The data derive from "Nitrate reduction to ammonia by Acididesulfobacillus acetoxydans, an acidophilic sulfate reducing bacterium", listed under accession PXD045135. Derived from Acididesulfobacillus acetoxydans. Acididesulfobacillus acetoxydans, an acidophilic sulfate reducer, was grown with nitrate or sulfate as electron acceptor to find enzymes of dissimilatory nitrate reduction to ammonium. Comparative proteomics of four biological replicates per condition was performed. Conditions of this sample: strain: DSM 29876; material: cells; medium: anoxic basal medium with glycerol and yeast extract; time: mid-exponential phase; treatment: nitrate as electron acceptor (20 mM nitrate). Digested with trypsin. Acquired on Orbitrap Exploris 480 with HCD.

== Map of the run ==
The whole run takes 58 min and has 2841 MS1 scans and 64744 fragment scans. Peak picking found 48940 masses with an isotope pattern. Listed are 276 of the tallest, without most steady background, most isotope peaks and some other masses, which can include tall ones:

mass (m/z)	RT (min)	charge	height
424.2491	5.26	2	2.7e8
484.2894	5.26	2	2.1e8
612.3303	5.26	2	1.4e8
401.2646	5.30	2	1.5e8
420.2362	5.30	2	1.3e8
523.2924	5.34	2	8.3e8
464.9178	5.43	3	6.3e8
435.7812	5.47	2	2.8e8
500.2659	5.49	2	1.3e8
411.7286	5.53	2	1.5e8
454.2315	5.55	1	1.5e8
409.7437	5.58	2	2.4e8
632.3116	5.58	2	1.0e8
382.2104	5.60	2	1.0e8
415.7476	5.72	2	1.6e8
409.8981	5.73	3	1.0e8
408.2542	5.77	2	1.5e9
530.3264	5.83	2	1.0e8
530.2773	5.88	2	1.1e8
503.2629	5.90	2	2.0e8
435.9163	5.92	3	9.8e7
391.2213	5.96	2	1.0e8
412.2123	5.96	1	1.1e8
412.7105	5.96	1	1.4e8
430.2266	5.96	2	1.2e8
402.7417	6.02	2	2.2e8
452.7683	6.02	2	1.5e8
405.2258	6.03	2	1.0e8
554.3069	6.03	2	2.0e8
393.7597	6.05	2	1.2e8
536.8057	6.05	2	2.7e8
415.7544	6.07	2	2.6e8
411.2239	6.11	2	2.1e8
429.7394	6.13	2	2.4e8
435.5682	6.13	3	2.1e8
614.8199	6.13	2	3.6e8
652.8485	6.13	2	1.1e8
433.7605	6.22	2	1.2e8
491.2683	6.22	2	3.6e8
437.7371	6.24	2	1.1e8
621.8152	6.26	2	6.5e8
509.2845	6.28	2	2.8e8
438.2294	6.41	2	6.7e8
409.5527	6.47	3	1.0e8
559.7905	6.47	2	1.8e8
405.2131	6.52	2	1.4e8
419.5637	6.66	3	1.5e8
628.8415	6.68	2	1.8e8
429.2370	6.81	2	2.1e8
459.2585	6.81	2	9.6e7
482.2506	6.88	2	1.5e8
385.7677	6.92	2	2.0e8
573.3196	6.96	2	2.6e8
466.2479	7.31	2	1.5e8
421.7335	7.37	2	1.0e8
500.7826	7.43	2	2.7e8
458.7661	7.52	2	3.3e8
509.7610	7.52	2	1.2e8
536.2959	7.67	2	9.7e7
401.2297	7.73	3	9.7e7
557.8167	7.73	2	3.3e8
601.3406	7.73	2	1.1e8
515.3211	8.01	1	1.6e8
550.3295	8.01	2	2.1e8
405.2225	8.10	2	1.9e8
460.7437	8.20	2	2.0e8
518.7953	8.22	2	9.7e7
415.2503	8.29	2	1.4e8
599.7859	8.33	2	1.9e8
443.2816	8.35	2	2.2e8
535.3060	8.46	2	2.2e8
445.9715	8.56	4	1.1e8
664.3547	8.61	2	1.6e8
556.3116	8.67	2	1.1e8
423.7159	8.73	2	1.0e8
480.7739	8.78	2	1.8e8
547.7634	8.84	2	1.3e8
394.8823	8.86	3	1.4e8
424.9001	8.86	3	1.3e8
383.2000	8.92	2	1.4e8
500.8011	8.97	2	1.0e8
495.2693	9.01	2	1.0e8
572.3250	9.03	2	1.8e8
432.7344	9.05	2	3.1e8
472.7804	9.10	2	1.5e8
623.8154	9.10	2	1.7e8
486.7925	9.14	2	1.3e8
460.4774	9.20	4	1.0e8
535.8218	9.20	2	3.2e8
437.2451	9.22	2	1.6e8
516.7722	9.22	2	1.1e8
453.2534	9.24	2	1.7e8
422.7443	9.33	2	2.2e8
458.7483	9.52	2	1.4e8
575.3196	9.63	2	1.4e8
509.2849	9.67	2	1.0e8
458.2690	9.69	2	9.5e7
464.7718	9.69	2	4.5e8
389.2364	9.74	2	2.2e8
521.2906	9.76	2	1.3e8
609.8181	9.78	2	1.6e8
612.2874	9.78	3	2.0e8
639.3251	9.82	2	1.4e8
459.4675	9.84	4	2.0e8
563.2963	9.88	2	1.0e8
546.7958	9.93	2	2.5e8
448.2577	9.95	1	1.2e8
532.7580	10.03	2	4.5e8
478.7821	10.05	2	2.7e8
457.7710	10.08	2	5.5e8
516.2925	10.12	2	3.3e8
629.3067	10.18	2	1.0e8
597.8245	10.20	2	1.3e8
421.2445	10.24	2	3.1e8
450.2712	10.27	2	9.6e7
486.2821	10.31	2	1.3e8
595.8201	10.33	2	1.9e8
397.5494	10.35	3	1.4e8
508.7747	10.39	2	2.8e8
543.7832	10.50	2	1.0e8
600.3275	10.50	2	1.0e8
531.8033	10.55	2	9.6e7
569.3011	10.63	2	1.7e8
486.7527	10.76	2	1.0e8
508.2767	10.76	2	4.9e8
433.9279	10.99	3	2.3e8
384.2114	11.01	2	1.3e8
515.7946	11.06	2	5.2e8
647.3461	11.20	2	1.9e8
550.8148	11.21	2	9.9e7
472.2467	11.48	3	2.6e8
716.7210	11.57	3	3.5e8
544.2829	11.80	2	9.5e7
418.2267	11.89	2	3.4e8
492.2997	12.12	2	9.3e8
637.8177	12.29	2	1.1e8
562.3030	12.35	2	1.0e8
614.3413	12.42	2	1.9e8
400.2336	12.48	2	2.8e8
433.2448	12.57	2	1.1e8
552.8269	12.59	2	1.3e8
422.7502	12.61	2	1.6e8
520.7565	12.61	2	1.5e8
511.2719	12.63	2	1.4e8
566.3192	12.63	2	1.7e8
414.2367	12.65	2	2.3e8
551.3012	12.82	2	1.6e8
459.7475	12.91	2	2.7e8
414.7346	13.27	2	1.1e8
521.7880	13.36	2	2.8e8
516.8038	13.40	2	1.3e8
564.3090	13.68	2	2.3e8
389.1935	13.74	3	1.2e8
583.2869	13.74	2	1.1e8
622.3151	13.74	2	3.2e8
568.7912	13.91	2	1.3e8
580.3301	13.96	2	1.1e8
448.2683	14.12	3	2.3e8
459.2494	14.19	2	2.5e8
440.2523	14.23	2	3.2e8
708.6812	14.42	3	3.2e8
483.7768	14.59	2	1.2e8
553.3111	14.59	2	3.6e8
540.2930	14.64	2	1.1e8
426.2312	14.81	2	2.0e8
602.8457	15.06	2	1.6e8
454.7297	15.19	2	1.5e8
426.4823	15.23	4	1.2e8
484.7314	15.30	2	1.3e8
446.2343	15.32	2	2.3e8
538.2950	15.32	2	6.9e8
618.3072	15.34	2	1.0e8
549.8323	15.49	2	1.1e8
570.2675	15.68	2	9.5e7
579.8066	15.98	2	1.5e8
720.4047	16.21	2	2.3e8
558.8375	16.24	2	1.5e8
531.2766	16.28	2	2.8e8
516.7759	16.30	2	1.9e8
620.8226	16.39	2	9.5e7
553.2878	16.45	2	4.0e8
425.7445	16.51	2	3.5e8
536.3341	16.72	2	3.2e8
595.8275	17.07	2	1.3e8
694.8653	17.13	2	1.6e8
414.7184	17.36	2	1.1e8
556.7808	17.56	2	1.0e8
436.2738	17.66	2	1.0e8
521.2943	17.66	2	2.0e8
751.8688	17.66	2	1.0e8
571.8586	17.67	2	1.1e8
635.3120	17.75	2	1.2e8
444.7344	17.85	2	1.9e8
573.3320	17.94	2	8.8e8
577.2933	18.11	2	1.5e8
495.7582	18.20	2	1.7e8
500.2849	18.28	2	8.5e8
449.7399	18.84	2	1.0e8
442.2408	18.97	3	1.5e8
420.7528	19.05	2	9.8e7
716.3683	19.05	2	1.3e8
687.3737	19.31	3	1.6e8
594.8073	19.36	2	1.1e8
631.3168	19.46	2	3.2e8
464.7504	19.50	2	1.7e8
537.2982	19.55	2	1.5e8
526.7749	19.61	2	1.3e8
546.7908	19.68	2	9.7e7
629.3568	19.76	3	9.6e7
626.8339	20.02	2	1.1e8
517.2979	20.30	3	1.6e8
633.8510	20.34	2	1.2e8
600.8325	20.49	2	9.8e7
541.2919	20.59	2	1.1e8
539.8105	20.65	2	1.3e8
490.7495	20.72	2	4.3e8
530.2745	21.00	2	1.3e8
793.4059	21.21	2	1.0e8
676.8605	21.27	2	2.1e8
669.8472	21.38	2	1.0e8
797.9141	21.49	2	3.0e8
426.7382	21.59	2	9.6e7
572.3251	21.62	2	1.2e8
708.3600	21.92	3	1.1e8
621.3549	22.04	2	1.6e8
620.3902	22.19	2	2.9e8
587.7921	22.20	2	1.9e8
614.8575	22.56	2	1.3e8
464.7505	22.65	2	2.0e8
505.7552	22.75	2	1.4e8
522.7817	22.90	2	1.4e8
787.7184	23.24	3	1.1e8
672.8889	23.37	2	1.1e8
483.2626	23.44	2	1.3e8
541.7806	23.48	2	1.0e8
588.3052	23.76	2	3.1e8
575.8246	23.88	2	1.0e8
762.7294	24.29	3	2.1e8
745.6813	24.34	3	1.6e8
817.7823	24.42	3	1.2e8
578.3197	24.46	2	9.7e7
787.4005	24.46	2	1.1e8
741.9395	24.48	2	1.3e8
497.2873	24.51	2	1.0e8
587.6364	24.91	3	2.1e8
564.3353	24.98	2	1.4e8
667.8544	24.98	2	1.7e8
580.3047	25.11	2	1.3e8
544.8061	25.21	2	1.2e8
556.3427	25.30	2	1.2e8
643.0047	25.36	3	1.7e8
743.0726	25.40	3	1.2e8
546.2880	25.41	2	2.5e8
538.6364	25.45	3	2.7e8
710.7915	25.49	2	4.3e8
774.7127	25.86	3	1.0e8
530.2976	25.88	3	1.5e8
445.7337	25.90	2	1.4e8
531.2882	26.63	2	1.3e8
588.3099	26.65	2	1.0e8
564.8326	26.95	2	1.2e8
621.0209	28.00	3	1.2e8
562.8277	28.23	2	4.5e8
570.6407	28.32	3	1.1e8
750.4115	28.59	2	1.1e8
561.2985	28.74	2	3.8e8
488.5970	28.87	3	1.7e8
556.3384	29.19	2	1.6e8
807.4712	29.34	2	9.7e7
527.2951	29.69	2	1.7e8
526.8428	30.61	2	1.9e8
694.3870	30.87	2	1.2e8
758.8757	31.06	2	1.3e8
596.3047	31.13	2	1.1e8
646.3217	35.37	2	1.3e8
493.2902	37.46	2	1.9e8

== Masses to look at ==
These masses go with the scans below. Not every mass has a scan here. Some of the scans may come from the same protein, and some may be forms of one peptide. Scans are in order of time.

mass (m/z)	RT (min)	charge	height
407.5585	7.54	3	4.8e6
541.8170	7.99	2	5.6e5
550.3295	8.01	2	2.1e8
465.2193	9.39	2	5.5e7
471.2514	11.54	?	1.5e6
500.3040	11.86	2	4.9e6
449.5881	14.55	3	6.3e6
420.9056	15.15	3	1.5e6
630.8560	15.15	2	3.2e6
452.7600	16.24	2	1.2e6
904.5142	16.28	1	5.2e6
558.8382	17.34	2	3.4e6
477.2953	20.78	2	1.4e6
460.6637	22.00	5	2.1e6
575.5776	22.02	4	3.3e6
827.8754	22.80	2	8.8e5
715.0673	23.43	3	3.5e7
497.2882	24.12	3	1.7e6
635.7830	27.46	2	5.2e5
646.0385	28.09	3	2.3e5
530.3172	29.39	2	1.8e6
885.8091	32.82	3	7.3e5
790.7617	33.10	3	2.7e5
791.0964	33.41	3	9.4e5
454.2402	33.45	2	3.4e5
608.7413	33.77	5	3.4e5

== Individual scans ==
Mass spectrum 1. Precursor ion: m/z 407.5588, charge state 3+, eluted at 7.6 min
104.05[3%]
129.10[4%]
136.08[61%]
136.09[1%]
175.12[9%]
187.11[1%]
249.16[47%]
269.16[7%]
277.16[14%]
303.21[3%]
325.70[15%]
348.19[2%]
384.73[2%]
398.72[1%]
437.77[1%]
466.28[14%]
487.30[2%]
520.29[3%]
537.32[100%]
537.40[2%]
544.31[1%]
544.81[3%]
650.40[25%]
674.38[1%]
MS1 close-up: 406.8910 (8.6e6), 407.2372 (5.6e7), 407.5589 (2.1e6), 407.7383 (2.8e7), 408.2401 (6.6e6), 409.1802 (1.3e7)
Possible sequences: no reliable match

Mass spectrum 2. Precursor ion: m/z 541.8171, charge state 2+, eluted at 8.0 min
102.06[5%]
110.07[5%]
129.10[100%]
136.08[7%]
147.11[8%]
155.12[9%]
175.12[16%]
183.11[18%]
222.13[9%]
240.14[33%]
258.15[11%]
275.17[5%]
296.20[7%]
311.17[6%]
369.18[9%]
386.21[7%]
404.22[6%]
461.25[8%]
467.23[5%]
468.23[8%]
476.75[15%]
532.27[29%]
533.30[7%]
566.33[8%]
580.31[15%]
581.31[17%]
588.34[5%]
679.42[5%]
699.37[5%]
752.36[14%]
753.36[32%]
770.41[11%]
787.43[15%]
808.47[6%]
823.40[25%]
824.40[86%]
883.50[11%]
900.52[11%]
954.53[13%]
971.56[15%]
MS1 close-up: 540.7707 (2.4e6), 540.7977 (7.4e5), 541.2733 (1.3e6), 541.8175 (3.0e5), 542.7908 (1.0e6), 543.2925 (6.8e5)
Possible sequences: none found

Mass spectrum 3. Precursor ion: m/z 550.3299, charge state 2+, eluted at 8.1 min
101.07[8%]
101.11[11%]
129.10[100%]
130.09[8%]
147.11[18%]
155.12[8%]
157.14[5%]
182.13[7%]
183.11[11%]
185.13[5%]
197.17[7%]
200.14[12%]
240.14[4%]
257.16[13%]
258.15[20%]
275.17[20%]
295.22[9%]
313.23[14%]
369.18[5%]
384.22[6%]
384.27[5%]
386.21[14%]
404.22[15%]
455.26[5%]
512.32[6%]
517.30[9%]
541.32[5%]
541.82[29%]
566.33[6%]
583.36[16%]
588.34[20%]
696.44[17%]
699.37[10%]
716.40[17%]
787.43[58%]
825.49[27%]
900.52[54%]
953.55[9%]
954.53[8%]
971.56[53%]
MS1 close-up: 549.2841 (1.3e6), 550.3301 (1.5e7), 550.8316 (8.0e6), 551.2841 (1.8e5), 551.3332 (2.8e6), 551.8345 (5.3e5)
Possible sequences:
  KAIAQAIEQK 99%
Peak assignments:
101.07[8%] "imm Q"
101.11[11%] "a1"
129.10[100%] "y1-H2O"
130.09[8%] "y1-NH3"
147.11[18%] "y1"
155.12[8%] "?"
157.14[5%] "internal AI-CO"
182.13[7%] "b2-H2O"
183.11[11%] "b2-NH3"
185.13[5%] "internal AI"
197.17[7%] "?"
200.14[12%] "b2"
240.14[4%] "?"
257.16[13%] "y2-H2O"
258.15[20%] "y2-NH3"
275.17[20%] "y2"
295.22[9%] "b3-H2O"
313.23[14%] "b3"
369.18[5%] "?"
384.22[6%] "internal AIAQ"
384.27[5%] "?"
386.21[14%] "y3-H2O"
404.22[15%] "y3"
455.26[5%] "?"
512.32[6%] "b5"
517.30[9%] "y4"
541.32[5%] "precursor-H2O^2"
541.82[29%] "precursor-NH3^2"
566.33[6%] "b6-NH3"
583.36[16%] "b6"
588.34[20%] "y5"
696.44[17%] "b7"
699.37[10%] "y6-NH3"
716.40[17%] "y6"
787.43[58%] "y7"
825.49[27%] "b8"
900.52[54%] "y8"
953.55[9%] "b9"
954.53[8%] "y9-NH3"
971.56[53%] "y9"

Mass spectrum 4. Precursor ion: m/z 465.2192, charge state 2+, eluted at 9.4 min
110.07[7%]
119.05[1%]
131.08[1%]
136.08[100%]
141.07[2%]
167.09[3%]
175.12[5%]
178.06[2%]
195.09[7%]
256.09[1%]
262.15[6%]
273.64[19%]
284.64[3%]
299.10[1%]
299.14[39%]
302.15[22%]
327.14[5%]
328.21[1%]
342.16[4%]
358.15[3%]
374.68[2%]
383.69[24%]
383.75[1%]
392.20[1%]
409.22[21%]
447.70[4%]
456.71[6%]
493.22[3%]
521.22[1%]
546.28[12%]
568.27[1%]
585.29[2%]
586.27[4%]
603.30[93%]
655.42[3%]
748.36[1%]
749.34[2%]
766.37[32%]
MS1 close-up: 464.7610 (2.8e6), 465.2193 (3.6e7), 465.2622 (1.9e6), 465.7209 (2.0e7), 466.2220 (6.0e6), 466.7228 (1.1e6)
Possible sequences:
  YYGHFSR 99%
Peak assignments:
110.07[7%] "imm H"
119.05[1%] "?"
131.08[1%] "?"
136.08[100%] "imm Y"
141.07[2%] "?"
167.09[3%] "internal GH-CO"
175.12[5%] "y1"
178.06[2%] "?"
195.09[7%] "internal GH"
256.09[1%] "?"
262.15[6%] "y2"
273.64[19%] "y4^2"
284.64[3%] "?"
299.10[1%] "?"
299.14[39%] "a2"
302.15[22%] "y5^2"
327.14[5%] "b2"
328.21[1%] "?"
342.16[4%] "internal GHF"
358.15[3%] "internal YGH"
374.68[2%] "y6-H2O^2"
383.69[24%] "y6^2"
383.75[1%] "?"
392.20[1%] "y3-NH3"
409.22[21%] "y3"
447.70[4%] "?"
456.71[6%] "precursor-NH3^2"
493.22[3%] "a4"
521.22[1%] "b4"
546.28[12%] "y4"
568.27[1%] "?"
585.29[2%] "y5-H2O"
586.27[4%] "y5-NH3"
603.30[93%] "y5"
655.42[3%] "?"
748.36[1%] "y6-H2O"
749.34[2%] "y6-NH3"
766.37[32%] "y6"

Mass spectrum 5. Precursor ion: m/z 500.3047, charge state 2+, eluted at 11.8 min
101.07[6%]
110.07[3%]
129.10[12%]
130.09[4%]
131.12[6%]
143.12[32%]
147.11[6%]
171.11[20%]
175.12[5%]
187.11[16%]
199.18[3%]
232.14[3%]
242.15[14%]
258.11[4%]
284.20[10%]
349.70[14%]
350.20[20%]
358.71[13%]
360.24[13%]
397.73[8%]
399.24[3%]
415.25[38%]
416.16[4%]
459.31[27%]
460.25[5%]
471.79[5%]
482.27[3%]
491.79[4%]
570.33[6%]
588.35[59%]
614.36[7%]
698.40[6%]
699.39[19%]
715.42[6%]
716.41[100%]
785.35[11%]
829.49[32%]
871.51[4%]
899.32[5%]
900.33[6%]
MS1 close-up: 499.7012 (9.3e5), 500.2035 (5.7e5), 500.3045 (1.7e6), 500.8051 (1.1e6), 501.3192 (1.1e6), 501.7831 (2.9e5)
Possible sequences:
  GLIQEVGRK 99%
Peak assignments:
101.07[6%] "imm Q"
110.07[3%] "?"
129.10[12%] "y1-H2O"
130.09[4%] "y1-NH3"
131.12[6%] "?"
143.12[32%] "a2"
147.11[6%] "y1"
171.11[20%] "b2"
175.12[5%] "?"
187.11[16%] "?"
199.18[3%] "?"
232.14[3%] "?"
242.15[14%] "internal IQ"
258.11[4%] "internal QE"
284.20[10%] "b3"
349.70[14%] "y6-H2O^2"
350.20[20%] "y6-NH3^2"
358.71[13%] "y6^2"
360.24[13%] "y3"
397.73[8%] "?"
399.24[3%] "?"
415.25[38%] "y7^2"
416.16[4%] "?"
459.31[27%] "y4"
460.25[5%] "?"
471.79[5%] "y8^2"
482.27[3%] "?"
491.79[4%] "precursor-NH3^2"
570.33[6%] "?"
588.35[59%] "y5"
614.36[7%] "?"
698.40[6%] "y6-H2O"
699.39[19%] "y6-NH3"
715.42[6%] "?"
716.41[100%] "y6"
785.35[11%] "?"
829.49[32%] "y7"
871.51[4%] "?"
899.32[5%] "?"
900.33[6%] "?"

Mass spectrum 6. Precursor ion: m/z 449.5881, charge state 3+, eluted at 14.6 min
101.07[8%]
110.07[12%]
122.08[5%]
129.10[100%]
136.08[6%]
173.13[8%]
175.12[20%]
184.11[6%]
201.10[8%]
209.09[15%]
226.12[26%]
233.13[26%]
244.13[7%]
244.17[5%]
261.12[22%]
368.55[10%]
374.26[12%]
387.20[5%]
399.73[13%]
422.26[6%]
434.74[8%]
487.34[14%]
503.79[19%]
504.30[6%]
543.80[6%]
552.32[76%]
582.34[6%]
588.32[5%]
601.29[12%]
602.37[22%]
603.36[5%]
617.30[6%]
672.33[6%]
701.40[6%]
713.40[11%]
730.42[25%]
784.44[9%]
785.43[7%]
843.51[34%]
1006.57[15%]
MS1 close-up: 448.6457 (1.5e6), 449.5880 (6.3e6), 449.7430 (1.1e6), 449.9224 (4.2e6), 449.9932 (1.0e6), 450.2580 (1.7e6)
Possible sequences:
  DKPYLQDLAKR 99%
Peak assignments:
101.07[8%] "imm Q"
110.07[12%] "?"
122.08[5%] "?"
129.10[100%] "?"
136.08[6%] "imm Y"
173.13[8%] "?"
175.12[20%] "y1"
184.11[6%] "?"
201.10[8%] "?"
209.09[15%] "?"
226.12[26%] "b2-H2O"
233.13[26%] "internal PY-CO"
244.13[7%] "b2"
244.17[5%] "y4^2"
261.12[22%] "internal PY"
368.55[10%] "y9^3"
374.26[12%] "?"
387.20[5%] "?"
399.73[13%] "?"
422.26[6%] "y7^2"
434.74[8%] "?"
487.34[14%] "y4"
503.79[19%] "y8^2"
504.30[6%] "?"
543.80[6%] "y9-NH3^2"
552.32[76%] "y9^2"
582.34[6%] "?"
588.32[5%] "?"
601.29[12%] "?"
602.37[22%] "y5"
603.36[5%] "?"
617.30[6%] "?"
672.33[6%] "?"
701.40[6%] "?"
713.40[11%] "y6-NH3"
730.42[25%] "y6"
784.44[9%] "?"
785.43[7%] "?"
843.51[34%] "y7"
1006.57[15%] "y8"

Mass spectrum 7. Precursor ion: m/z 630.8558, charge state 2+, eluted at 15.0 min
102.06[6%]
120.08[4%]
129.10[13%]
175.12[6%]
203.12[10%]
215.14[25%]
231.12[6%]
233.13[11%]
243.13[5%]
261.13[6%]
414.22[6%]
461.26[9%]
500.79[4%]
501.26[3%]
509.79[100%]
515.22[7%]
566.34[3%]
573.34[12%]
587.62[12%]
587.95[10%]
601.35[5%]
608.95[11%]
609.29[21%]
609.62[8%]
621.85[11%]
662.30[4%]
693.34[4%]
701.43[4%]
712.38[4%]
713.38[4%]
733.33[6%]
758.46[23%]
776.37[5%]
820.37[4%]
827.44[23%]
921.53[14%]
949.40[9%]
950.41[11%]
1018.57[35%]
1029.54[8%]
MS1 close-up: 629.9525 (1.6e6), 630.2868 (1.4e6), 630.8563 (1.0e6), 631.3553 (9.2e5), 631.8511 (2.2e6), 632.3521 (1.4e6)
Possible sequences:
  EIPYGKGEVLR 99%
Peak assignments:
102.06[6%] "a1"
120.08[4%] "?"
129.10[13%] "?"
175.12[6%] "y1"
203.12[10%] "?"
215.14[25%] "a2"
231.12[6%] "?"
233.13[11%] "internal PY-CO"
243.13[5%] "b2"
261.13[6%] "internal PY"
414.22[6%] "?"
461.26[9%] "y8^2"
500.79[4%] "y9-H2O^2"
501.26[3%] "?"
509.79[100%] "y9^2"
515.22[7%] "?"
566.34[3%] "y10^2"
573.34[12%] "y5"
587.62[12%] "?"
587.95[10%] "?"
601.35[5%] "?"
608.95[11%] "?"
609.29[21%] "?"
609.62[8%] "?"
621.85[11%] "precursor-H2O^2"
662.30[4%] "?"
693.34[4%] "?"
701.43[4%] "y6"
712.38[4%] "?"
713.38[4%] "?"
733.33[6%] "?"
758.46[23%] "y7"
776.37[5%] "?"
820.37[4%] "?"
827.44[23%] "?"
921.53[14%] "y8"
949.40[9%] "?"
950.41[11%] "?"
1018.57[35%] "y9"
1029.54[8%] "?"
Probably co-isolated: RQDDFASEVM(ox)KEM(ox)NR (3+), giving 515.22 (b4); 693.34 (y5); 733.33 (b6); 949.40 (b8)

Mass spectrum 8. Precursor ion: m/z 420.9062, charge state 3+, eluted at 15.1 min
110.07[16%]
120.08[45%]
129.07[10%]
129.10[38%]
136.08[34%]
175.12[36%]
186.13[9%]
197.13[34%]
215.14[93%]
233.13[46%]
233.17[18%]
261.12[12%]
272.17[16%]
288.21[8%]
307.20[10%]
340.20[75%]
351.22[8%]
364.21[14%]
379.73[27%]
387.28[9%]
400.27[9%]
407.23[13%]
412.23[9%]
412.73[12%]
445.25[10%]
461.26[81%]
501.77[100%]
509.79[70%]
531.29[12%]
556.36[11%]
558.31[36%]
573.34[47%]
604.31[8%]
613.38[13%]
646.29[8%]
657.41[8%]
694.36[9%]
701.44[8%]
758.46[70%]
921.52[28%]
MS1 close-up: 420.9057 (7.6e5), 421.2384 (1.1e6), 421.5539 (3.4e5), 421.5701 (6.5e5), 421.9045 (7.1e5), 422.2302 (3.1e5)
The same neutral mass as scan 7, at another charge and at about the same time. The peaks in common include scan 7's y1, y5, y6, y7, y8, y8^2 and y9^2.
Possible sequences:
  EIPYGKGEVLR 99%
Peak assignments:
110.07[16%] "?"
120.08[45%] "?"
129.07[10%] "?"
129.10[38%] "?"
136.08[34%] "imm Y"
175.12[36%] "y1"
186.13[9%] "internal GK"
197.13[34%] "?"
215.14[93%] "a2"
233.13[46%] "internal PY-CO"
233.17[18%] "?"
261.12[12%] "internal PY"
272.17[16%] "?"
288.21[8%] "y2"
307.20[10%] "?"
340.20[75%] "y9^3"
351.22[8%] "y6^2"
364.21[14%] "?"
379.73[27%] "y7^2"
387.28[9%] "y3"
400.27[9%] "?"
407.23[13%] "?"
412.23[9%] "?"
412.73[12%] "?"
445.25[10%] "?"
461.26[81%] "y8^2"
501.77[100%] "?"
509.79[70%] "y9^2"
531.29[12%] "?"
556.36[11%] "?"
558.31[36%] "?"
573.34[47%] "y5"
604.31[8%] "?"
613.38[13%] "?"
646.29[8%] "?"
657.41[8%] "?"
694.36[9%] "?"
701.44[8%] "y6"
758.46[70%] "y7"
921.52[28%] "y8"

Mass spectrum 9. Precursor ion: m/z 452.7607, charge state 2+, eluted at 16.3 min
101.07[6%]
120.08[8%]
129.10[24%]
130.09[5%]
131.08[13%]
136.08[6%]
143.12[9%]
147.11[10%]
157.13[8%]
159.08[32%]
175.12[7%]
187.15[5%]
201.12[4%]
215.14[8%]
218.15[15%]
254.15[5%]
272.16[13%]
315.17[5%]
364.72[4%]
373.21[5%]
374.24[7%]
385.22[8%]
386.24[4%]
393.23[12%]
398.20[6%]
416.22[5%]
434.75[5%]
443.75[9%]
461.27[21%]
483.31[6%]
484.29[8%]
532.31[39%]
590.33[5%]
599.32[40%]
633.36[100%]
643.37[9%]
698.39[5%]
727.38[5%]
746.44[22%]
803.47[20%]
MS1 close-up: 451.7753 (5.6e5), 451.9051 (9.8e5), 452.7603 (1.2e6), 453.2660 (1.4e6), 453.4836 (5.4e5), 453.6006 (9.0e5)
Possible sequences:
  TGLTASGVAK 99%
Peak assignments:
101.07[6%] "?"
120.08[8%] "?"
129.10[24%] "y1-H2O"
130.09[5%] "y1-NH3"
131.08[13%] "a2"
136.08[6%] "?"
143.12[9%] "?"
147.11[10%] "y1"
157.13[8%] "?"
159.08[32%] "b2"
175.12[7%] "?"
187.15[5%] "internal LT-CO"
201.12[4%] "y2-NH3"
215.14[8%] "internal LT"
218.15[15%] "y2"
254.15[5%] "b3-H2O"
272.16[13%] "b3"
315.17[5%] "internal ASGV"
364.72[4%] "y8-H2O^2"
373.21[5%] "b4"
374.24[7%] "y4"
385.22[8%] "?"
386.24[4%] "?"
393.23[12%] "y9-H2O^2"
398.20[6%] "?"
416.22[5%] "?"
434.75[5%] "?"
443.75[9%] "precursor-H2O^2"
461.27[21%] "y5"
483.31[6%] "?"
484.29[8%] "?"
532.31[39%] "y6"
590.33[5%] "?"
599.32[40%] "?"
633.36[100%] "y7"
643.37[9%] "?"
698.39[5%] "?"
727.38[5%] "?"
746.44[22%] "y8"
803.47[20%] "y9"

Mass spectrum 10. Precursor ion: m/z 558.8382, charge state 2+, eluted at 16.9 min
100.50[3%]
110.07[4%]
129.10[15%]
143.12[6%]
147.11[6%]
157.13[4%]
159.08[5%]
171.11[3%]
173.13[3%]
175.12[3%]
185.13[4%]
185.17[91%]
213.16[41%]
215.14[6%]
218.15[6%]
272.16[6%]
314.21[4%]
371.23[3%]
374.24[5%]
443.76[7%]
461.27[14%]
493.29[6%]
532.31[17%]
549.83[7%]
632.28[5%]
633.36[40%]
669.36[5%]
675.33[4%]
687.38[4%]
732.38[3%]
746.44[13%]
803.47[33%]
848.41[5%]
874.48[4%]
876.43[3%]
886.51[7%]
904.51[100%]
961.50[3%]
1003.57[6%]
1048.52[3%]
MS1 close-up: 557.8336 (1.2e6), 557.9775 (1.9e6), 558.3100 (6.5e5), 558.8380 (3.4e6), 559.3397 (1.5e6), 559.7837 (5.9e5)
Compared with scan 9, this peptide measures about 212.16 Da heavier. Recurring here: scan 9's y1, y2, y4, y5, y6, y7, y8 and y9. Shifted by that mass: scan 9's b2 to 371.23 (b4 here).
Possible sequences:
  LVTGLTASGVAK 99%
Peak assignments:
100.50[3%] "?"
110.07[4%] "?"
129.10[15%] "y1-H2O"
143.12[6%] "internal GL-CO"
147.11[6%] "y1"
157.13[4%] "?"
159.08[5%] "internal TG"
171.11[3%] "internal GL"
173.13[3%] "?"
175.12[3%] "?"
185.13[4%] "?"
185.17[91%] "a2"
213.16[41%] "b2"
215.14[6%] "internal LT"
218.15[6%] "y2"
272.16[6%] "internal TGL"
314.21[4%] "b3"
371.23[3%] "b4"
374.24[5%] "y4"
443.76[7%] "y10-H2O^2"
461.27[14%] "y5"
493.29[6%] "y11-H2O^2"
532.31[17%] "y6"
549.83[7%] "precursor-H2O^2"
632.28[5%] "?"
633.36[40%] "y7"
669.36[5%] "?"
675.33[4%] "?"
687.38[4%] "?"
732.38[3%] "?"
746.44[13%] "y8"
803.47[33%] "y9"
848.41[5%] "?"
874.48[4%] "?"
876.43[3%] "?"
886.51[7%] "y10-H2O"
904.51[100%] "y10"
961.50[3%] "?"
1003.57[6%] "?"
1048.52[3%] "?"

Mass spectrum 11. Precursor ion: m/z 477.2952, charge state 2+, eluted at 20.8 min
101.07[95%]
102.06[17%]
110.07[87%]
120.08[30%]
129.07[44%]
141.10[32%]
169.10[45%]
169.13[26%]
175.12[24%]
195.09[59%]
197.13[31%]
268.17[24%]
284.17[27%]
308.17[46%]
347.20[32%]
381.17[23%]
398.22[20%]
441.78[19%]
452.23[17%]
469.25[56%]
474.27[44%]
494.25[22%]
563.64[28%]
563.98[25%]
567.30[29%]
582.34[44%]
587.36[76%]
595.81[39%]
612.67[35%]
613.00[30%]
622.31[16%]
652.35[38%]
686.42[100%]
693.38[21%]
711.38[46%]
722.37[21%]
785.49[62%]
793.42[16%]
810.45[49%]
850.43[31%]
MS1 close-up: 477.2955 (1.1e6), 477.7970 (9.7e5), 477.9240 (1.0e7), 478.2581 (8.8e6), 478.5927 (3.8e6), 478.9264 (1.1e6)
Possible sequences:
  APVVLAIDR 99%
Peak assignments:
101.07[95%] "?"
102.06[17%] "?"
110.07[87%] "?"
120.08[30%] "?"
129.07[44%] "?"
141.10[32%] "a2"
169.10[45%] "b2"
169.13[26%] "?"
175.12[24%] "y1"
195.09[59%] "?"
197.13[31%] "?"
268.17[24%] "b3"
284.17[27%] "?"
308.17[46%] "?"
347.20[32%] "?"
381.17[23%] "?"
398.22[20%] "?"
441.78[19%] "y8^2"
452.23[17%] "?"
469.25[56%] "?"
474.27[44%] "y4"
494.25[22%] "?"
563.64[28%] "?"
563.98[25%] "?"
567.30[29%] "?"
582.34[44%] "?"
587.36[76%] "y5"
595.81[39%] "?"
612.67[35%] "?"
613.00[30%] "?"
622.31[16%] "?"
652.35[38%] "?"
686.42[100%] "y6"
693.38[21%] "?"
711.38[46%] "?"
722.37[21%] "?"
785.49[62%] "y7"
793.42[16%] "?"
810.45[49%] "?"
850.43[31%] "?"
Probably co-isolated: GALGHWVEIANHK (3+), giving 129.07 (b2); 284.17 (y2); 398.22 (y3); 469.25 (y4); 582.34 (y5); 622.31 (b6); 711.38 (y6); 810.45 (y7); 850.43 (b8)

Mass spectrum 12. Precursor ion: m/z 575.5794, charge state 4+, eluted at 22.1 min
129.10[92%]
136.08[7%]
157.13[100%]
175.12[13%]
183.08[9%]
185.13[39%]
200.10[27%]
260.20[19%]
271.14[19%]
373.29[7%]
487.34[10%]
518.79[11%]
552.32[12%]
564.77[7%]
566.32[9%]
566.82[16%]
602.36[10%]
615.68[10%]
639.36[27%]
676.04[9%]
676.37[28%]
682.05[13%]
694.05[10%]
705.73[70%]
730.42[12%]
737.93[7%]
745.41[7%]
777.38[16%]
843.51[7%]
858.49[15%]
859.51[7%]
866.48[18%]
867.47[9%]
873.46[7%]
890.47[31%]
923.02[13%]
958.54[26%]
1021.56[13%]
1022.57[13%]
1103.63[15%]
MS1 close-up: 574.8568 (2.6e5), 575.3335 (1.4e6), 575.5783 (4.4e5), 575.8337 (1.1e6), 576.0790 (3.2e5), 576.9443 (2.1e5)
Against scan 6, this peptide measures about 952.55 Da heavier. Shared peaks include that scan's y1, y4, y5, y6, y7 and y9^2.
Possible sequences:
  AIAQAIEQKDKPYLQDLAKR 99%
Peak assignments:
129.10[92%] "?"
136.08[7%] "imm Y"
157.13[100%] "a2"
175.12[13%] "y1"
183.08[9%] "?"
185.13[39%] "b2"
200.10[27%] "internal AQ"
260.20[19%] "?"
271.14[19%] "internal AQA"
373.29[7%] "?"
487.34[10%] "y4"
518.79[11%] "?"
552.32[12%] "y9^2"
564.77[7%] "?"
566.32[9%] "?"
566.82[16%] "?"
602.36[10%] "y5"
615.68[10%] "y15^3"
639.36[27%] "y16^3"
676.04[9%] "?"
676.37[28%] "?"
682.05[13%] "y17^3"
694.05[10%] "?"
705.73[70%] "y18^3"
730.42[12%] "y6"
737.93[7%] "y12^2"
745.41[7%] "?"
777.38[16%] "?"
843.51[7%] "y7"
858.49[15%] "?"
859.51[7%] "?"
866.48[18%] "y14^2"
867.47[9%] "?"
873.46[7%] "?"
890.47[31%] "?"
923.02[13%] "y15^2"
958.54[26%] "y16^2"
1021.56[13%] "?"
1022.57[13%] "y17^2"
1103.63[15%] "y9"
Probably co-isolated: KYLNEEIKL (2+), giving 260.20 (y2); 373.29 (y3); 745.41 (y6); 777.38 (b6); 890.47 (b7); 1021.56 (y8)

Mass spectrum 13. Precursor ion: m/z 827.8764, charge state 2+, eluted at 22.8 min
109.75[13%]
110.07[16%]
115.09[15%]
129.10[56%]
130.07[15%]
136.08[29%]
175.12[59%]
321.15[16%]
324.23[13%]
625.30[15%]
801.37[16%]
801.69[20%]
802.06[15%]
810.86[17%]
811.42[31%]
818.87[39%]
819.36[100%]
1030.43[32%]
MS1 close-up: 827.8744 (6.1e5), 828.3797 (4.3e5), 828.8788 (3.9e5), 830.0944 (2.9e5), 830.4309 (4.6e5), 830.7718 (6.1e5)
Possible sequences:
  NGGRENWSEWTYR 60%
Peak assignments:
109.75[13%] "?"
110.07[16%] "?"
115.09[15%] "?"
129.10[56%] "?"
130.07[15%] "?"
136.08[29%] "imm Y"
175.12[59%] "y1"
321.15[16%] "?"
324.23[13%] "?"
625.30[15%] "y4"
801.37[16%] "?"
801.69[20%] "?"
802.06[15%] "?"
810.86[17%] "?"
811.42[31%] "?"
818.87[39%] "precursor-H2O^2"
819.36[100%] "precursor-NH3^2"
1030.43[32%] "b9"

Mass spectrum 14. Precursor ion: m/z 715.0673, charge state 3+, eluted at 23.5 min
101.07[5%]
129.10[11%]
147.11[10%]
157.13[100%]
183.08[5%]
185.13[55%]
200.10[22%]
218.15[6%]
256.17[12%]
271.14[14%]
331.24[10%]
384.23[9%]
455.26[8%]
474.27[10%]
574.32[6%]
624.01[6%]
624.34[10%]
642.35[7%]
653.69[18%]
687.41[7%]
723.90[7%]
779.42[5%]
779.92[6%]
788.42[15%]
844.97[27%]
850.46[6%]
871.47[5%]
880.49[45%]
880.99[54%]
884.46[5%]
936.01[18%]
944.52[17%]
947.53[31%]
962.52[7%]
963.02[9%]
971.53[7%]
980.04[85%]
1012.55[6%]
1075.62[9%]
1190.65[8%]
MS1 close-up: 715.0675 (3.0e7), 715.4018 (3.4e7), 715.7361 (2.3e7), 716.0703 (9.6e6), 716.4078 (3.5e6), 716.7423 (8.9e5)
Relative to scan 12, this peptide measures about 156.11 Da lighter. Recurring here: that scan's b2. Moved by the same mass, divided by the ion's charge: that scan's y4 to 331.24 (y3 here), y6 to 574.32 (y5 here), y7 to 687.41 (y6 here), y9 to 947.53 (y8 here), y9^2 to 474.27 (y8^2 here).
Possible sequences:
  AIAQAIEQKDKPYLQDLAK 99%
Peak assignments:
101.07[5%] "imm Q"
129.10[11%] "y1-H2O"
147.11[10%] "y1"
157.13[100%] "a2"
183.08[5%] "?"
185.13[55%] "b2"
200.10[22%] "internal AQ"
218.15[6%] "y2"
256.17[12%] "b3"
271.14[14%] "internal AQA"
331.24[10%] "y3"
384.23[9%] "b4"
455.26[8%] "b5"
474.27[10%] "y8^2"
574.32[6%] "y5"
624.01[6%] "?"
624.34[10%] "?"
642.35[7%] "?"
653.69[18%] "y17^3"
687.41[7%] "y6"
723.90[7%] "y12^2"
779.42[5%] "y13-H2O^2"
779.92[6%] "y13-NH3^2"
788.42[15%] "y13^2"
844.97[27%] "y14^2"
850.46[6%] "y7"
871.47[5%] "?"
880.49[45%] "y15^2"
880.99[54%] "y15^2 M+1"
884.46[5%] "?"
936.01[18%] "y16-NH3^2"
944.52[17%] "y16^2"
947.53[31%] "y8"
962.52[7%] "?"
963.02[9%] "?"
971.53[7%] "y17-NH3^2"
980.04[85%] "y17^2"
1012.55[6%] "?"
1075.62[9%] "y9"
1190.65[8%] "y10"

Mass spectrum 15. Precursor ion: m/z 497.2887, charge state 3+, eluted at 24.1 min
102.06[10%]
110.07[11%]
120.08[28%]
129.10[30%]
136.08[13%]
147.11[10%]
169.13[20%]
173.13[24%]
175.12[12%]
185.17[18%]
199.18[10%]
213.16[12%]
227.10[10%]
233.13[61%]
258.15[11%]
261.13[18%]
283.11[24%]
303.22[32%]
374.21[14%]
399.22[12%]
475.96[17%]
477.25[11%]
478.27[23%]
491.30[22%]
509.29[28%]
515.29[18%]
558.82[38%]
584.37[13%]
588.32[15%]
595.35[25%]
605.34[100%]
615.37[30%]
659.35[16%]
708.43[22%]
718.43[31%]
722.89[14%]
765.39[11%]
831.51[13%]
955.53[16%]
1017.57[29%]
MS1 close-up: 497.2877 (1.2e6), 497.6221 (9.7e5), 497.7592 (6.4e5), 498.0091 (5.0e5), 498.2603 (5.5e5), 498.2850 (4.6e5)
Possible sequences:
  M(ox)IIVGELINSTRK 80%
  M(ox)LIVGELINTSRK 15%
Peak assignments (top candidate):
102.06[10%] "imm E"
110.07[11%] "?"
120.08[28%] "?"
129.10[30%] "y1-H2O"
136.08[13%] "?"
147.11[10%] "y1"
169.13[20%] "?"
173.13[24%] "?"
175.12[12%] "?"
185.17[18%] "internal IV-CO"
199.18[10%] "?"
213.16[12%] "internal IV"
227.10[10%] "?"
233.13[61%] "a2"
258.15[11%] "?"
261.13[18%] "b2"
283.11[24%] "?"
303.22[32%] "y2"
374.21[14%] "b3"
399.22[12%] "internal IVGE"
475.96[17%] "precursor-CH4SO^3"
477.25[11%] "?"
478.27[23%] "?"
491.30[22%] "y4"
509.29[28%] "y9^2"
515.29[18%] "?"
558.82[38%] "y10^2"
584.37[13%] "?"
588.32[15%] "y5-NH3"
595.35[25%] "b6-CH4SO"
605.34[100%] "y5"
615.37[30%] "y11^2"
659.35[16%] "b6"
708.43[22%] "b7-CH4SO"
718.43[31%] "y6"
722.89[14%] "?"
765.39[11%] "?"
831.51[13%] "y7"
955.53[16%] "?"
1017.57[29%] "y9"

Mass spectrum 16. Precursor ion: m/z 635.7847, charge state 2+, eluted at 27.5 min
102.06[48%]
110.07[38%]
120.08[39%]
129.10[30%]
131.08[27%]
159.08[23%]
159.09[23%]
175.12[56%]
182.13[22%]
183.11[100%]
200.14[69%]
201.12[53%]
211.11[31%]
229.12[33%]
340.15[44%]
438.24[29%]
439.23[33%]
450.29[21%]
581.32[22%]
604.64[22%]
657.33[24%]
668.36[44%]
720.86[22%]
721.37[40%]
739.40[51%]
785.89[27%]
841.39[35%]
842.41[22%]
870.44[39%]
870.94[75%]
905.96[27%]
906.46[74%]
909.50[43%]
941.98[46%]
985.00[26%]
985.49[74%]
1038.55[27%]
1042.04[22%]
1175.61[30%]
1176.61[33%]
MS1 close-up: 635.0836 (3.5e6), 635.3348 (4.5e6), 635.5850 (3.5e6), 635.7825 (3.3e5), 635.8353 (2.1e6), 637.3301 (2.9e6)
Possible sequences:
  ENWSEWTYR 90%
Peak assignments:
102.06[48%] "a1"
110.07[38%] "?"
120.08[39%] "?"
129.10[30%] "?"
131.08[27%] "?"
159.08[23%] "?"
159.09[23%] "imm W"
175.12[56%] "y1"
182.13[22%] "?"
183.11[100%] "?"
200.14[69%] "?"
201.12[53%] "?"
211.11[31%] "?"
229.12[33%] "?"
340.15[44%] "?"
438.24[29%] "?"
439.23[33%] "y3"
450.29[21%] "?"
581.32[22%] "?"
604.64[22%] "?"
657.33[24%] "?"
668.36[44%] "?"
720.86[22%] "?"
721.37[40%] "?"
739.40[51%] "?"
785.89[27%] "?"
841.39[35%] "y6"
842.41[22%] "?"
870.44[39%] "?"
870.94[75%] "?"
905.96[27%] "?"
906.46[74%] "?"
909.50[43%] "?"
941.98[46%] "?"
985.00[26%] "?"
985.49[74%] "?"
1038.55[27%] "?"
1042.04[22%] "?"
1175.61[30%] "?"
1176.61[33%] "?"
Probably co-isolated: QVEVLSAAGLEHQHEGLASMFKR (4+), giving 450.29 (y3); 581.32 (y4); 668.36 (y5); 739.40 (y6); 909.50 (y8); 1175.61 (y10)

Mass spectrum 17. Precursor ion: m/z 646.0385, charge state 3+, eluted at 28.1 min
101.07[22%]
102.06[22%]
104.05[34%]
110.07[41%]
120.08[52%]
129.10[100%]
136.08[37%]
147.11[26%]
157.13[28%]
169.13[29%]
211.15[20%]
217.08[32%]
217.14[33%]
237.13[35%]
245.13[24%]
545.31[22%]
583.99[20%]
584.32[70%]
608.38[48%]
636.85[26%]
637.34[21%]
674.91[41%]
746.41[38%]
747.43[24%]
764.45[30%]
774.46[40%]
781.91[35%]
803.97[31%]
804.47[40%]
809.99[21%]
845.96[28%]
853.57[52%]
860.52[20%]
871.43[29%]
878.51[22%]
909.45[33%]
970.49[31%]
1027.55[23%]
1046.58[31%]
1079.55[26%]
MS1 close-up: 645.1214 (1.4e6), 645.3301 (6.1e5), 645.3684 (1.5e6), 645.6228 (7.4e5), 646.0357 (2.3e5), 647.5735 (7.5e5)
Possible sequences:
  TDIYLDPLIKPLGVNHK 90%
Peak assignments:
101.07[22%] "?"
102.06[22%] "?"
104.05[34%] "?"
110.07[41%] "imm H"
120.08[52%] "?"
129.10[100%] "y1-H2O"
136.08[37%] "imm Y"
147.11[26%] "y1"
157.13[28%] "?"
169.13[29%] "?"
211.15[20%] "?"
217.08[32%] "b2"
217.14[33%] "?"
237.13[35%] "?"
245.13[24%] "?"
545.31[22%] "?"
583.99[20%] "?"
584.32[70%] "?"
608.38[48%] "y11^2"
636.85[26%] "?"
637.34[21%] "?"
674.91[41%] "?"
746.41[38%] "?"
747.43[24%] "?"
764.45[30%] "y7"
774.46[40%] "?"
781.91[35%] "?"
803.97[31%] "y14^2"
804.47[40%] "?"
809.99[21%] "?"
845.96[28%] "?"
853.57[52%] "?"
860.52[20%] "y15^2"
871.43[29%] "?"
878.51[22%] "?"
909.45[33%] "?"
970.49[31%] "?"
1027.55[23%] "?"
1046.58[31%] "?"
1079.55[26%] "?"

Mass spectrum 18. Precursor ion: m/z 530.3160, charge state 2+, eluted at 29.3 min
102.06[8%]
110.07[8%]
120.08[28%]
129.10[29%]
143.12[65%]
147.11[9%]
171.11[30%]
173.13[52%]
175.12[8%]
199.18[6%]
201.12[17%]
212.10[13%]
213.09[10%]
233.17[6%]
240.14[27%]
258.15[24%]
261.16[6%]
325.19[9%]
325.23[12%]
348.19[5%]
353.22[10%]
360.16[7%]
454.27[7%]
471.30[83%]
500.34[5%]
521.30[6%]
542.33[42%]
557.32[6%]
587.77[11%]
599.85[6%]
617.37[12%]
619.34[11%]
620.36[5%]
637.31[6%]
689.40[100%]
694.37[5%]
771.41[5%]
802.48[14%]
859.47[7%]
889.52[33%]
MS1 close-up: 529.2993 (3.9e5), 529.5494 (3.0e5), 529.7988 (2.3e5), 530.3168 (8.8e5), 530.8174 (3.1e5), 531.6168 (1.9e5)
Possible sequences:
  GLSIFAPNLK 99%
Peak assignments:
102.06[8%] "?"
110.07[8%] "?"
120.08[28%] "imm F"
129.10[29%] "y1-H2O"
143.12[65%] "a2"
147.11[9%] "y1"
171.11[30%] "b2"
173.13[52%] "internal LS-CO"
175.12[8%] "?"
199.18[6%] "?"
201.12[17%] "internal LS"
212.10[13%] "internal PN"
213.09[10%] "?"
233.17[6%] "internal IF-CO"
240.14[27%] "b3-H2O"
258.15[24%] "b3"
261.16[6%] "internal IF"
325.19[9%] "?"
325.23[12%] "?"
348.19[5%] "internal SIF"
353.22[10%] "b4-H2O"
360.16[7%] "?"
454.27[7%] "y4-NH3"
471.30[83%] "y4"
500.34[5%] "?"
521.30[6%] "?"
542.33[42%] "y5"
557.32[6%] "?"
587.77[11%] "?"
599.85[6%] "?"
617.37[12%] "?"
619.34[11%] "?"
620.36[5%] "?"
637.31[6%] "?"
689.40[100%] "y6"
694.37[5%] "?"
771.41[5%] "?"
802.48[14%] "y7"
859.47[7%] "?"
889.52[33%] "y8"

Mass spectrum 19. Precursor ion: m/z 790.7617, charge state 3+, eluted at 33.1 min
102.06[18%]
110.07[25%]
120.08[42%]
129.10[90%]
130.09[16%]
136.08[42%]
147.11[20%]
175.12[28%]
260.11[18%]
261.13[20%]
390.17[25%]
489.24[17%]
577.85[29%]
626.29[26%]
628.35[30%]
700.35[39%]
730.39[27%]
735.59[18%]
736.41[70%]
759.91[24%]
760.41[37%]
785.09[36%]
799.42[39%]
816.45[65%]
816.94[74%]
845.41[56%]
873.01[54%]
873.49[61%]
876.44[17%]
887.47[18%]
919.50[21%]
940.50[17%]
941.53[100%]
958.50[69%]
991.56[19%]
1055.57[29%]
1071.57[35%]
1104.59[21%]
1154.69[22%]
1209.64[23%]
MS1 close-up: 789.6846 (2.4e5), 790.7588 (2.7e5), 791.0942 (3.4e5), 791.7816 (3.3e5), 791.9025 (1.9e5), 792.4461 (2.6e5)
Possible sequences:
  YPEVHIISGLSNVSFGLPERR 90%
Peak assignments:
102.06[18%] "imm E"
110.07[25%] "imm H"
120.08[42%] "imm F"
129.10[90%] "?"
130.09[16%] "?"
136.08[42%] "imm Y"
147.11[20%] "?"
175.12[28%] "y1"
260.11[18%] "?"
261.13[20%] "b2"
390.17[25%] "b3"
489.24[17%] "b4"
577.85[29%] "?"
626.29[26%] "b5"
628.35[30%] "?"
700.35[39%] "?"
730.39[27%] "?"
735.59[18%] "?"
736.41[70%] "y20^3"
759.91[24%] "y14^2"
760.41[37%] "y14^2 M+1"
785.09[36%] "precursor-NH3^3"
799.42[39%] "?"
816.45[65%] "y15^2"
816.94[74%] "?"
845.41[56%] "?"
873.01[54%] "?"
873.49[61%] "?"
876.44[17%] "?"
887.47[18%] "?"
919.50[21%] "?"
940.50[17%] "?"
941.53[100%] "y17^2"
958.50[69%] "?"
991.56[19%] "?"
1055.57[29%] "y19^2"
1071.57[35%] "?"
1104.59[21%] "?"
1154.69[22%] "?"
1209.64[23%] "?"

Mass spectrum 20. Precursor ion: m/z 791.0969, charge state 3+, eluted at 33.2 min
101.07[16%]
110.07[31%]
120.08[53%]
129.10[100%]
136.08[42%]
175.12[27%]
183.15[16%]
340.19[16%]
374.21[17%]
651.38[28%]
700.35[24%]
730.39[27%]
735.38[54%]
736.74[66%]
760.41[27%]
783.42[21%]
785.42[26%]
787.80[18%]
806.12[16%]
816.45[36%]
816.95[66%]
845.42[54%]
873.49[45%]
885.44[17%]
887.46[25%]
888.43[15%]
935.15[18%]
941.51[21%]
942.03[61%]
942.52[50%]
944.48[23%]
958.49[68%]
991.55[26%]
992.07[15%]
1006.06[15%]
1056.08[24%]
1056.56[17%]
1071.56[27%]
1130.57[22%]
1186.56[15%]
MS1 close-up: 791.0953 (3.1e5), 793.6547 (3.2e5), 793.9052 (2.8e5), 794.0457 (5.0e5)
Relative to scan 19, the neutral mass is about 1.01 Da heavier. The peaks in common include scan 19's y1. Moved by the same mass, divided by the ion's charge: scan 19's y14^2 to 760.41, y15^2 to 816.95, y17^2 to 942.03, y19^2 to 1056.08, y20^3 to 736.74.
Possible sequences:
  YPEVHIISGLSN(deam)VSFGLPERR 70%
Peak assignments:
101.07[16%] "?"
110.07[31%] "imm H"
120.08[53%] "imm F"
129.10[100%] "?"
136.08[42%] "imm Y"
175.12[27%] "y1"
183.15[16%] "?"
340.19[16%] "?"
374.21[17%] "?"
651.38[28%] "?"
700.35[24%] "?"
730.39[27%] "?"
735.38[54%] "?"
736.74[66%] "y20^3"
760.41[27%] "y14^2"
783.42[21%] "?"
785.42[26%] "precursor-NH3^3"
787.80[18%] "?"
806.12[16%] "?"
816.45[36%] "?"
816.95[66%] "y15^2"
845.42[54%] "?"
873.49[45%] "y16^2"
885.44[17%] "?"
887.46[25%] "?"
888.43[15%] "?"
935.15[18%] "?"
941.51[21%] "?"
942.03[61%] "y17^2"
942.52[50%] "?"
944.48[23%] "?"
958.49[68%] "?"
991.55[26%] "y18^2"
992.07[15%] "?"
1006.06[15%] "?"
1056.08[24%] "y19^2"
1056.56[17%] "?"
1071.56[27%] "?"
1130.57[22%] "?"
1186.56[15%] "?"

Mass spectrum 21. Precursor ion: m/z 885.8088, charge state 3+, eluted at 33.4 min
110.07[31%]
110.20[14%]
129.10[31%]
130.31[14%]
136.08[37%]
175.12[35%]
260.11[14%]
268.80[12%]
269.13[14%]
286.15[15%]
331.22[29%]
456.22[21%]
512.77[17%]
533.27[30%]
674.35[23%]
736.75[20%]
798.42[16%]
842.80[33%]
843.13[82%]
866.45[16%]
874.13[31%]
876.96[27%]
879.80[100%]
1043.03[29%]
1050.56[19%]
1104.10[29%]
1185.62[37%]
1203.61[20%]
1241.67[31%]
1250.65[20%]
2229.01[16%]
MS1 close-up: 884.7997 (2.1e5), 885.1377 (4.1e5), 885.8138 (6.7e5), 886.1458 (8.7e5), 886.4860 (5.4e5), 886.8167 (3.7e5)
Possible sequences:
  ERYPEVHIISGLSNVSFGLPERR 90%
Peak assignments:
110.07[31%] "imm H"
110.20[14%] "?"
129.10[31%] "?"
130.31[14%] "?"
136.08[37%] "imm Y"
175.12[35%] "y1"
260.11[14%] "?"
268.80[12%] "?"
269.13[14%] "b2-NH3"
286.15[15%] "b2"
331.22[29%] "y2"
456.22[21%] "b7^2"
512.77[17%] "b8^2"
533.27[30%] "?"
674.35[23%] "?"
736.75[20%] "?"
798.42[16%] "b14^2"
842.80[33%] "?"
843.13[82%] "?"
866.45[16%] "?"
874.13[31%] "?"
876.96[27%] "?"
879.80[100%] "precursor-H2O^3"
1043.03[29%] "?"
1050.56[19%] "?"
1104.10[29%] "y20^2"
1185.62[37%] "y21^2"
1203.61[20%] "?"
1241.67[31%] "?"
1250.65[20%] "?"
2229.01[16%] "?"

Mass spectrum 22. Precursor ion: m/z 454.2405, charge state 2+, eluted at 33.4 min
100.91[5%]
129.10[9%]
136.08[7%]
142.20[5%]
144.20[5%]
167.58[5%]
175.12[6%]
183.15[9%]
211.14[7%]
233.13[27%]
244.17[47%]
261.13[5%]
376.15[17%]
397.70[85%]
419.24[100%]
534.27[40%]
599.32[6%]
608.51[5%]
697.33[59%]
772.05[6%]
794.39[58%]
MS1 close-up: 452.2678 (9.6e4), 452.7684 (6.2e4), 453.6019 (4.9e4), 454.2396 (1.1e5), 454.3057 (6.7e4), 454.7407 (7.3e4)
Possible sequences:
  IPYDPFR 99%
Peak assignments:
100.91[5%] "?"
129.10[9%] "?"
136.08[7%] "imm Y"
142.20[5%] "?"
144.20[5%] "?"
167.58[5%] "?"
175.12[6%] "y1"
183.15[9%] "a2"
211.14[7%] "b2"
233.13[27%] "internal PY-CO"
244.17[47%] "?"
261.13[5%] "internal PY"
376.15[17%] "internal PYD"
397.70[85%] "y6^2"
419.24[100%] "y3"
534.27[40%] "y4"
599.32[6%] "?"
608.51[5%] "?"
697.33[59%] "y5"
772.05[6%] "?"
794.39[58%] "y6"

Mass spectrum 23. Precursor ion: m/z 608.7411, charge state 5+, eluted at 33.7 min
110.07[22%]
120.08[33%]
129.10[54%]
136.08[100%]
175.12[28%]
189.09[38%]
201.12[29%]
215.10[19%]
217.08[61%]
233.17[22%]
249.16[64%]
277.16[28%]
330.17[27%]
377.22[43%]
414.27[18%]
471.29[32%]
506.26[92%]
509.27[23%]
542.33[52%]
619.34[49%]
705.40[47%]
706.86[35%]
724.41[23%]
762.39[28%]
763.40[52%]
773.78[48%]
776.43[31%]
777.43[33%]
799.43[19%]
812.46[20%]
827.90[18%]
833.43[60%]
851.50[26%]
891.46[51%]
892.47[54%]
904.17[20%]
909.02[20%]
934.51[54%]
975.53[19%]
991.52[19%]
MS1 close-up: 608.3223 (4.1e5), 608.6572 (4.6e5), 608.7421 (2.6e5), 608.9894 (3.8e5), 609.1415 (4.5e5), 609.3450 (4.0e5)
Possible sequences:
  TDIYLDPLIKPLGVNHKFGAEVLETTR 90%
Peak assignments:
110.07[22%] "imm H"
120.08[33%] "imm F"
129.10[54%] "?"
136.08[100%] "imm Y"
175.12[28%] "y1"
189.09[38%] "a2"
201.12[29%] "?"
215.10[19%] "?"
217.08[61%] "b2"
233.17[22%] "?"
249.16[64%] "internal IY-CO"
277.16[28%] "internal IY"
330.17[27%] "b3"
377.22[43%] "y3"
414.27[18%] "?"
471.29[32%] "?"
506.26[92%] "y4"
509.27[23%] "?"
542.33[52%] "?"
619.34[49%] "y5"
705.40[47%] "?"
706.86[35%] "?"
724.41[23%] "?"
762.39[28%] "?"
763.40[52%] "?"
773.78[48%] "y21^3"
776.43[31%] "?"
777.43[33%] "?"
799.43[19%] "?"
812.46[20%] "?"
827.90[18%] "?"
833.43[60%] "?"
851.50[26%] "?"
891.46[51%] "?"
892.47[54%] "?"
904.17[20%] "y24^3"
909.02[20%] "?"
934.51[54%] "y17^2"
975.53[19%] "y9"
991.52[19%] "?"
Probably co-isolated: FGLM(ox)SPLAVDAYAGPGLK (3+), giving 414.27 (y4); 471.29 (y5); 542.33 (y6); 705.40 (y7); 762.39 (b7); 776.43 (y8); 833.43 (b8); 891.46 (y9)

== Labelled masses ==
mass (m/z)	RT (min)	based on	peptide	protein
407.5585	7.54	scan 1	unknown	-
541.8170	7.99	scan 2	unknown	-
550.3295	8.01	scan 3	KAIAQAIEQK	Pterin binding enzyme (A0A8S0Y358)
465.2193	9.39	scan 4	YYGHFSR	Hsp20/alpha crystallin family (A0A8S0X6J1)
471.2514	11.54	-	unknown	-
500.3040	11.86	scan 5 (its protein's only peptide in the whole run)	GLIQEVGRK	scpB (rests on one peptide)
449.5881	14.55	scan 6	DKPYLQDLAKR	Pterin binding enzyme (A0A8S0Y358)
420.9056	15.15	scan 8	EIPYGKGEVLR	dxs
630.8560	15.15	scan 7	EIPYGKGEVLR	dxs
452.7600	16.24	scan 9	TGLTASGVAK	Pterin binding enzyme (A0A8S0Y358)
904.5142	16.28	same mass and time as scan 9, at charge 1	TGLTASGVAK	Pterin binding enzyme (A0A8S0Y358)
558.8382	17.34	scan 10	LVTGLTASGVAK	Pterin binding enzyme (A0A8S0Y358)
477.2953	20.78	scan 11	APVVLAIDR	dxs
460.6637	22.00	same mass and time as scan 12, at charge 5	AIAQAIEQKDKPYLQDLAKR	Pterin binding enzyme (A0A8S0Y358)
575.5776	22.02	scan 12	AIAQAIEQKDKPYLQDLAKR	Pterin binding enzyme (A0A8S0Y358)
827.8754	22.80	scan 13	NGGRENWSEWTYR (uncertain)	Hsp20/alpha crystallin family (A0A8S0X6J1), if the peptide is right
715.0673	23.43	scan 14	AIAQAIEQKDKPYLQDLAK	Pterin binding enzyme (A0A8S0Y358)
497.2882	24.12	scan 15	M(ox)IIVGELINSTRK (uncertain)	Pterin binding enzyme (A0A8S0Y358), if the peptide is right
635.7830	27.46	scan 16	ENWSEWTYR	Hsp20/alpha crystallin family (A0A8S0X6J1)
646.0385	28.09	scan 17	TDIYLDPLIKPLGVNHK	Pterin binding enzyme (A0A8S0Y358)
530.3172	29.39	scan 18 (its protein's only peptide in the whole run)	GLSIFAPNLK	MarR family (A0A8S0X567) (rests on one peptide)
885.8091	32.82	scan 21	ERYPEVHIISGLSNVSFGLPERR	Pterin binding enzyme (A0A8S0Y358)
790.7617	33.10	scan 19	YPEVHIISGLSNVSFGLPERR	Pterin binding enzyme (A0A8S0Y358)
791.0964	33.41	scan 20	YPEVHIISGLSN(deam)VSFGLPERR (uncertain)	Pterin binding enzyme (A0A8S0Y358), if the peptide is right
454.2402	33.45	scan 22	IPYDPFR	Hsp20/alpha crystallin family (A0A8S0X6J1)
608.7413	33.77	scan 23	TDIYLDPLIKPLGVNHKFGAEVLETTR	Pterin binding enzyme (A0A8S0Y358)

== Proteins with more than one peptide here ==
- Scans 3, 6, 9, 10, 12, 14, 17, 19, 21 and 23: 10 peptides of Pterin binding enzyme (DEACI_0769, A0A8S0Y358). These scans cover residues 13-33, 142-180 and 184-206 of its 264 residues. Scans 15 and 20 may belong here too.
- Scans 4, 16 and 22: 3 peptides of Hsp20/alpha crystallin family (DEACI_1745, A0A8S0X6J1). These scans cover residues 4-10, 28-36 and 94-100 of its 142 residues. Scan 13 may belong here too.
- Scans 7, 8 and 11: 2 peptides of 1-deoxy-D-xylulose-5-phosphate synthase (dxs, A0A8S0WGR8). These scans cover residues 408-416 and 487-497 of its 639 residues.